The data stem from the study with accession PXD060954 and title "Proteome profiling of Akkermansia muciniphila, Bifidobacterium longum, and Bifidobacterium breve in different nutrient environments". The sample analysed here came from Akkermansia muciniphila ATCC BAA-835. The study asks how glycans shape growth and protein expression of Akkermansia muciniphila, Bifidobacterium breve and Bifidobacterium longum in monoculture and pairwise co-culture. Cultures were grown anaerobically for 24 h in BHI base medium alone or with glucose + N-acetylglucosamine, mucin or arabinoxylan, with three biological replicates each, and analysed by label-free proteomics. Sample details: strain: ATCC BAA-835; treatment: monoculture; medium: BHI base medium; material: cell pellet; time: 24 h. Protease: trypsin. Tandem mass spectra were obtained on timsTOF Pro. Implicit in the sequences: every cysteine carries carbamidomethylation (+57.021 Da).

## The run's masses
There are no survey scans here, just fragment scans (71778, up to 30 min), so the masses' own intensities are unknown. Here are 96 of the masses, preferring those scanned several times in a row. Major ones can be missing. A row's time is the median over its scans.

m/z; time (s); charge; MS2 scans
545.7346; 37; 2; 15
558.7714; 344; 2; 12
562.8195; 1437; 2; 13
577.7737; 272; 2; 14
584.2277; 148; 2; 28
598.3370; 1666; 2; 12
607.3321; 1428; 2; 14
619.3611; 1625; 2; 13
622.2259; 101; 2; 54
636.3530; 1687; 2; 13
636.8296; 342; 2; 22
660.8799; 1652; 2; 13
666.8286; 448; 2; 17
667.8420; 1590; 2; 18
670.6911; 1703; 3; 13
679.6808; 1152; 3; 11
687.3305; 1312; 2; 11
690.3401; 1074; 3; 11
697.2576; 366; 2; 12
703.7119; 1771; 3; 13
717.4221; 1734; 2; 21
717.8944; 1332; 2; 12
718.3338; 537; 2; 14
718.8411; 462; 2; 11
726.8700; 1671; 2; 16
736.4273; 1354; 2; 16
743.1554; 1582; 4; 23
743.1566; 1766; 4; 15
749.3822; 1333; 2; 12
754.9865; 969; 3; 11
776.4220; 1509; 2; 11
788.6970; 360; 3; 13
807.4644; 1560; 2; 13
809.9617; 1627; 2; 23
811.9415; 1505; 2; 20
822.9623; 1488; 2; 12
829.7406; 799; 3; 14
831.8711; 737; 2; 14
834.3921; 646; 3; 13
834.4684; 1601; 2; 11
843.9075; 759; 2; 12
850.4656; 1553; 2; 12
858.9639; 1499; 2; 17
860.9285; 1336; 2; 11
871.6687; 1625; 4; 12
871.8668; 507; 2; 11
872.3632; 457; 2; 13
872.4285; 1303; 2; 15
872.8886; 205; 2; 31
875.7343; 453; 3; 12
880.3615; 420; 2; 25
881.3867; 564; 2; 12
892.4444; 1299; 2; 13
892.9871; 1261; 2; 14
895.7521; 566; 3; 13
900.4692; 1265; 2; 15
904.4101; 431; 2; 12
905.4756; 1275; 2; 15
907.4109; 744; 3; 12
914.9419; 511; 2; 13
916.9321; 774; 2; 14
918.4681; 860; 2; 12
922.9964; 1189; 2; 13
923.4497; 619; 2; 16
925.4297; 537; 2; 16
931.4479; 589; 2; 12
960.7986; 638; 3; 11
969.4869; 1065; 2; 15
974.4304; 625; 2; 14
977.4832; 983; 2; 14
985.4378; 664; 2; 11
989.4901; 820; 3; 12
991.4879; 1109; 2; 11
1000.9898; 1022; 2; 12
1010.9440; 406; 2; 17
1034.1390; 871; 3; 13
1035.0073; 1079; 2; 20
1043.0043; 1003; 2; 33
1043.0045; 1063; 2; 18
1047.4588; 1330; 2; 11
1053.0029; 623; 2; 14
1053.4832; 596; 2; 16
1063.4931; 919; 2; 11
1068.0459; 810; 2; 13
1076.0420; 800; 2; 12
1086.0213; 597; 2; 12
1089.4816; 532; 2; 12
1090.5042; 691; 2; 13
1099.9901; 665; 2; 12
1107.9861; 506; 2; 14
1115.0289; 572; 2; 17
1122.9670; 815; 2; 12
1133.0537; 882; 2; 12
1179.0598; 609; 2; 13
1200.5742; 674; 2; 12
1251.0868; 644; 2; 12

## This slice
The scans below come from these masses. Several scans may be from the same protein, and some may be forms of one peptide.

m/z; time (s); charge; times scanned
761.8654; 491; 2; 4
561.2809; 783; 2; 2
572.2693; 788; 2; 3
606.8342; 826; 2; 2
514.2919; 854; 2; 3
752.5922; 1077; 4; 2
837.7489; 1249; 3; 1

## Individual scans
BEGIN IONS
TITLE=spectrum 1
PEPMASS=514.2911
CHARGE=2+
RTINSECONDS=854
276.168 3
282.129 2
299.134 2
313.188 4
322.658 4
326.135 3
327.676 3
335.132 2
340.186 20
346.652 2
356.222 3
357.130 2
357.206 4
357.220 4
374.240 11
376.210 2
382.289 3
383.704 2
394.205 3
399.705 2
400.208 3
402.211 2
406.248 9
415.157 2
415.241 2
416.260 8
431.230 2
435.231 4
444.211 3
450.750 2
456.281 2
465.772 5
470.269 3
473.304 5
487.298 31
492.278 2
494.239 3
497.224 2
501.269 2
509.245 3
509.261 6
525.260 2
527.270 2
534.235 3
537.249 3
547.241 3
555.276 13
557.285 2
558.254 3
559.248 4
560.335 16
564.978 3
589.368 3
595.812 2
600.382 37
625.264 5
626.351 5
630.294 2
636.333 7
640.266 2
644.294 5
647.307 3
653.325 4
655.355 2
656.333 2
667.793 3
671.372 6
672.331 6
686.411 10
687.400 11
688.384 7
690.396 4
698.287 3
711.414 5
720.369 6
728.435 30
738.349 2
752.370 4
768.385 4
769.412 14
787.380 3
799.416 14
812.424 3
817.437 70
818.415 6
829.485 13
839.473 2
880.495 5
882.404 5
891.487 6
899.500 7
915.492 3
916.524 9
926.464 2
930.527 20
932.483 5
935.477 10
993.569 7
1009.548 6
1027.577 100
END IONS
Proposed peptide: PIEQSVNLK
ID confidence: almost certain
Protein: alpha-L-fucosidase (Amuc_0392, B2UNB9)
Peak annotations: 340.186 is b3, 374.240 is y3, 444.211 is int EQSV, 456.281 is y4-NH3, 465.772 is y8²⁺, 473.304 is y4, 555.276 is b5, 560.335 is y5, 636.333 is b6-H2O, 671.372 is y6-NH3, 768.385 is b7, 799.416 is y7-H2O, 817.437 is y7, 930.527 is y8, 1027.577 is p

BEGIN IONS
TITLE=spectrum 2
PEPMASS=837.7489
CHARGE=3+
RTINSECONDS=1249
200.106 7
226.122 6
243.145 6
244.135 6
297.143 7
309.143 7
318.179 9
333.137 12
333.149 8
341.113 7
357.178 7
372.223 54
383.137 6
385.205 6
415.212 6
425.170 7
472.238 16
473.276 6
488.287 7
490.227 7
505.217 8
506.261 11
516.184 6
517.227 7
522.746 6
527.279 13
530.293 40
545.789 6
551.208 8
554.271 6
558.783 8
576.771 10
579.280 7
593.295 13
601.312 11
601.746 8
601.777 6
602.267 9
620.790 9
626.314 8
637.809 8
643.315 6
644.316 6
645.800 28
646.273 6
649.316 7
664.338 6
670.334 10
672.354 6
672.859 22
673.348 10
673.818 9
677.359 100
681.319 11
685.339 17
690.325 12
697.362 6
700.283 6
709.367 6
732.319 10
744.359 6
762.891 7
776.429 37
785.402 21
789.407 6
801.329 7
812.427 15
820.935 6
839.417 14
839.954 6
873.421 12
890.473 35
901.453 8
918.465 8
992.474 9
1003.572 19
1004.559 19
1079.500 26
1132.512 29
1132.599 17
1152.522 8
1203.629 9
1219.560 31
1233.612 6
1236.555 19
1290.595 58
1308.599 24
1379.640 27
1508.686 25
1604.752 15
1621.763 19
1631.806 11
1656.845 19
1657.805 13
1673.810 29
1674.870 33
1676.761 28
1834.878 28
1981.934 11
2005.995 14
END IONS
Proposed peptide: FIGTSSLDGNSASAAEINVFGTPAGK
ID confidence: almost certain
Protein: alpha-L-fucosidase (Amuc_0392, B2UNB9)
Peak annotations: 243.145 is b2-H2O, 318.179 is b3, 357.178 is int EIN, 372.223 is y4, 385.205 is int AAEI, 473.276 is y5, 506.261 is b5, 530.293 is y6, 593.295 is b6, 672.354 is y14-H2O²⁺, 677.359 is y7, 776.429 is y8, 890.473 is y9, 992.474 is b10, 1003.572 is y10, 1079.500 is b11, 1132.512 is b12-H2O, 1132.599 is y11, 1203.629 is y12, 1219.560 is b13-H2O, 1290.595 is b14-H2O, 1308.599 is b14, 1379.640 is b15, 1508.686 is b16, 1604.752 is b17-NH3, 1621.763 is b17, 1673.810 is y18-NH3, 1834.878 is b19, 1981.934 is b20, 2005.995 is y21

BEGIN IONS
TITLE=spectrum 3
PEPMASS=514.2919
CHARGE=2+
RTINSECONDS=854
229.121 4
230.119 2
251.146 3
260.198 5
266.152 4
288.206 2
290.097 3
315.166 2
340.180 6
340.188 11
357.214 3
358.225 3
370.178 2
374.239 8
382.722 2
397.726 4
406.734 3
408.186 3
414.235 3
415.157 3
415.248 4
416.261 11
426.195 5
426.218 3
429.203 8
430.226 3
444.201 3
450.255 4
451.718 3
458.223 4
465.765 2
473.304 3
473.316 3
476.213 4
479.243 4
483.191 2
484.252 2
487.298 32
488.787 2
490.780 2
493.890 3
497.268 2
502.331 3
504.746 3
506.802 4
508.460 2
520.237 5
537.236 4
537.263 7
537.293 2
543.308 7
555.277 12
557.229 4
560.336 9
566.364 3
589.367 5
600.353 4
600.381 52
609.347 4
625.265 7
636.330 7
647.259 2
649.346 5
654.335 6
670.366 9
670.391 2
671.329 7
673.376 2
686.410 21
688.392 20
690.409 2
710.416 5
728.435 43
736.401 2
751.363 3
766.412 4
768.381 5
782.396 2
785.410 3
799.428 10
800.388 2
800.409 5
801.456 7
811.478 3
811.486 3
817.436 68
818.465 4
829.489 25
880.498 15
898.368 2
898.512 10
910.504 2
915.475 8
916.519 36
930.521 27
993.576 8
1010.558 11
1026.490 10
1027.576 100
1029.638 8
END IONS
Same precursor as scan 1 and at about the same time. Shared peaks include that scan's b5, b7, y3, y4, y5, y7, y8 and y8²⁺.
Proposed peptide: PIEQSVNLK
ID confidence: almost certain
Protein: alpha-L-fucosidase (Amuc_0392, B2UNB9)
Peak annotations: 260.198 is y2, 315.166 is int QSV, 340.188 is b3, 357.214 is y3-NH3, 374.239 is y3, 414.235 is int SVNL, 458.223 is int IEQS, 465.765 is y8²⁺, 473.304 is y4, 537.263 is b5-H2O, 543.308 is y5-NH3, 555.277 is b5, 560.336 is y5, 636.330 is b6-H2O, 654.335 is b6, 670.391 is y6-H2O, 688.392 is y6, 751.363 is b7-NH3, 768.381 is b7, 799.428 is y7-H2O, 800.409 is y7-NH3, 817.436 is y7, 930.521 is y8, 1027.576 is p

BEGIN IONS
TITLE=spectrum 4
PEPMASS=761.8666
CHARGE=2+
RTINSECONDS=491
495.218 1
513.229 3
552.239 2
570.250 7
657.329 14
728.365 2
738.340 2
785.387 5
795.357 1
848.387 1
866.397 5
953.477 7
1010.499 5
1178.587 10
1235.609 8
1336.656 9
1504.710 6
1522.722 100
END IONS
Proposed peptide: no reliable match

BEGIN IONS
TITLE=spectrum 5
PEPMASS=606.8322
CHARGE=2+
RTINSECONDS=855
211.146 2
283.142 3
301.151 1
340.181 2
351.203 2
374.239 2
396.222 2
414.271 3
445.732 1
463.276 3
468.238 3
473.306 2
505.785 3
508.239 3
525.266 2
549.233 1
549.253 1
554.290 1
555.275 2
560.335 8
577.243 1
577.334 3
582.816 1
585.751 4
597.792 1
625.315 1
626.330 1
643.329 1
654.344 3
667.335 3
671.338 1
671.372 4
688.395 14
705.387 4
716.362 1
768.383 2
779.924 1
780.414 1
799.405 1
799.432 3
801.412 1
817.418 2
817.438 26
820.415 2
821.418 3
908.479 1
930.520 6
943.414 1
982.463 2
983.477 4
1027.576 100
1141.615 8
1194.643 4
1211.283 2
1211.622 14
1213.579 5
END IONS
Compared with scan 3, the neutral mass is about 185.08 Da heavier. Shared peaks include that scan's y3, y4, y5, y6, y7 and y8. Shifted by that mass: scan 3's b3 to 525.266 (b5 here).
Proposed peptide: ANPIEQSVNLK
ID confidence: almost certain
Protein: alpha-L-fucosidase (Amuc_0392, B2UNB9)
Peak annotations: 283.142 is b3, 301.151 is int SVN, 374.239 is y3, 396.222 is b4, 473.306 is y4, 508.239 is b5-NH3, 525.266 is b5, 555.275 is int PIEQS, 560.335 is y5, 654.344 is int PIEQSV, 671.372 is y6-NH3, 688.395 is y6, 799.432 is y7-H2O, 817.438 is y7, 821.418 is b8-H2O, 930.520 is y8, 1027.576 is y9, 1141.615 is y10
Further peaks fit a co-eluting peptide: DLYDQYPVAK [z=2] - 414.271 is y4, 577.334 is y5, 705.387 is y6, 820.415 is y7, 983.477 is y8

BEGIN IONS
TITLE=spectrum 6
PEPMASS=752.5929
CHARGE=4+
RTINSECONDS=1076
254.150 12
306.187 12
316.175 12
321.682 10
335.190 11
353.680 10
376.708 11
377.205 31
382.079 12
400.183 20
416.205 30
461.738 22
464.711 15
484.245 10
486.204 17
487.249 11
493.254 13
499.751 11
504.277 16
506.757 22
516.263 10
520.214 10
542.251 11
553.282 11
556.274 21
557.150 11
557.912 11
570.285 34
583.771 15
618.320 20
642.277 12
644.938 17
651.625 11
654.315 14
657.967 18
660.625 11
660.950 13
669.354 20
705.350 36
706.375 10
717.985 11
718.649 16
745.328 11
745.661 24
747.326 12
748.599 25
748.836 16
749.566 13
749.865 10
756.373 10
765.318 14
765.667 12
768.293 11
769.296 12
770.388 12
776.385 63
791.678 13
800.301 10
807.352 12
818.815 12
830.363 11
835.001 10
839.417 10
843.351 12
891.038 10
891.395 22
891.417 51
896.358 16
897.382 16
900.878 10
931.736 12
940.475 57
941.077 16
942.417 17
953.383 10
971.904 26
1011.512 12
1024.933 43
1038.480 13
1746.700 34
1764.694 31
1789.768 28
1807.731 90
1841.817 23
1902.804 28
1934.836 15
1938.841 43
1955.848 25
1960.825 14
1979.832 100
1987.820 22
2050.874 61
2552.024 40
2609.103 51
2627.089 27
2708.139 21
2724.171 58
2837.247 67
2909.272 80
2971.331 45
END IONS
Proposed peptide: no peptide assigned

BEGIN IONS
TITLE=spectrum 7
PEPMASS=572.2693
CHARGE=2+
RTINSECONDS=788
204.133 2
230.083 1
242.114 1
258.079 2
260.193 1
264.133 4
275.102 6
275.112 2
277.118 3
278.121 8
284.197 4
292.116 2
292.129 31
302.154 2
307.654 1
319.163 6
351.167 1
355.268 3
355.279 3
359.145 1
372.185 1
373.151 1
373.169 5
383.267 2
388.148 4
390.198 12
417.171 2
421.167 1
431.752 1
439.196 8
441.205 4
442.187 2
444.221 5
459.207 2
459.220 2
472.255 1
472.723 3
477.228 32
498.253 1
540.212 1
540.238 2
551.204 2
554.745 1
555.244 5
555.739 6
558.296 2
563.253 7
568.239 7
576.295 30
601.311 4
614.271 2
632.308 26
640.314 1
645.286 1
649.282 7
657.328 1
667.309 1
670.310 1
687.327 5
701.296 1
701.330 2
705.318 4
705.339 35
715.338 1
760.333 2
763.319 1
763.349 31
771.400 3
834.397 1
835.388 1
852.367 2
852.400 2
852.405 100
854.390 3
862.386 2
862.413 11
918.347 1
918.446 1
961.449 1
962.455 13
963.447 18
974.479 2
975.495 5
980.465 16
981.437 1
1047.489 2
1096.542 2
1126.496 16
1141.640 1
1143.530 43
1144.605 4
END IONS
Proposed peptide: YQFEVSADGK
ID confidence: almost certain
Protein: alpha-L-fucosidase (Amuc_0392, B2UNB9)
Peak annotations: 204.133 is y2, 264.133 is a2, 275.102 is b2-NH3, 277.118 is int FE, 292.129 is b2, 319.163 is y3, 372.185 is y4-H2O, 373.169 is y4-NH3, 390.198 is y4, 439.196 is b3, 459.220 is y5-H2O, 477.228 is y5, 551.204 is b4-NH3, 558.296 is y6-H2O, 568.239 is b4, 576.295 is y6, 667.309 is b5, 687.327 is y7-H2O, 705.339 is y7, 834.397 is y8-H2O, 835.388 is y8-NH3, 852.405 is y8, 962.455 is y9-H2O, 963.447 is y9-NH3, 980.465 is y9, 1143.530 is p

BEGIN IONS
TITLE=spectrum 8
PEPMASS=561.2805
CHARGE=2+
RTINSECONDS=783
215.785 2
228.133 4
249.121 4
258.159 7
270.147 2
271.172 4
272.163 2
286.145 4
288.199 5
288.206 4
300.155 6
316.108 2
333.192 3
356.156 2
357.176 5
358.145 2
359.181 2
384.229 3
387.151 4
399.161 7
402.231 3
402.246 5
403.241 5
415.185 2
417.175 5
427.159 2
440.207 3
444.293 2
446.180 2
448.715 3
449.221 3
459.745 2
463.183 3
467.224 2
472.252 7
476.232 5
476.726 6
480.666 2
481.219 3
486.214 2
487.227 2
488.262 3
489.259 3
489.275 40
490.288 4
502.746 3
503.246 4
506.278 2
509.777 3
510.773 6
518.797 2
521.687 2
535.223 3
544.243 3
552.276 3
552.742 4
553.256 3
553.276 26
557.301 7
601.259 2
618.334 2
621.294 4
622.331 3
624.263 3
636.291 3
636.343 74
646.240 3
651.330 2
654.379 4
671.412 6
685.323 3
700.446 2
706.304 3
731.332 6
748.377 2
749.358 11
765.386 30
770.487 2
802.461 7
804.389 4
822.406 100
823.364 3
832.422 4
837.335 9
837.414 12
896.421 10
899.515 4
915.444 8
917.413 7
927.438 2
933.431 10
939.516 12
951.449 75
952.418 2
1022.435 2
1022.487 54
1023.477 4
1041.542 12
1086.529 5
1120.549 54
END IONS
Proposed peptide: VAEGEFSNLR
ID confidence: almost certain
Protein: alpha-L-fucosidase (Amuc_0392, B2UNB9)
Peak annotations: 228.133 is int NL, 271.172 is y2-NH3, 272.163 is a3, 288.206 is y2, 300.155 is b3, 357.176 is b4, 387.151 is int AEGE, 402.246 is y3, 463.183 is int EGEF, 467.224 is y8-H2O²⁺, 472.252 is y4-NH3, 476.232 is y8²⁺, 486.214 is b5, 489.275 is y4, 502.746 is y9-H2O²⁺, 503.246 is y9-H2O²⁺+i, 552.276 is p-H2O²⁺, 618.334 is y5-H2O, 636.343 is y5, 765.386 is y6, 804.389 is y7-H2O, 822.406 is y7, 933.431 is y8-H2O, 951.449 is y8, 1022.487 is y9

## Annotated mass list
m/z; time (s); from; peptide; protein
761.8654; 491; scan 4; no label; -
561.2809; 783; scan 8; VAEGEFSNLR; alpha-L-fucosidase (B2UNB9)
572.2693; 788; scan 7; YQFEVSADGK; alpha-L-fucosidase (B2UNB9)
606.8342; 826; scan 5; ANPIEQSVNLK; alpha-L-fucosidase (B2UNB9)
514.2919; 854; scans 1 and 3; PIEQSVNLK; alpha-L-fucosidase (B2UNB9)
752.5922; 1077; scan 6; no label; -
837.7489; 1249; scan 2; FIGTSSLDGNSASAAEINVFGTPAGK; alpha-L-fucosidase (B2UNB9)

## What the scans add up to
- Scans 1, 2, 3, 5, 7 and 8: 5 peptides of alpha-L-fucosidase (Amuc_0392, B2UNB9). These scans cover residues 639-648, 653-673 and 684-709 of its 709 residues.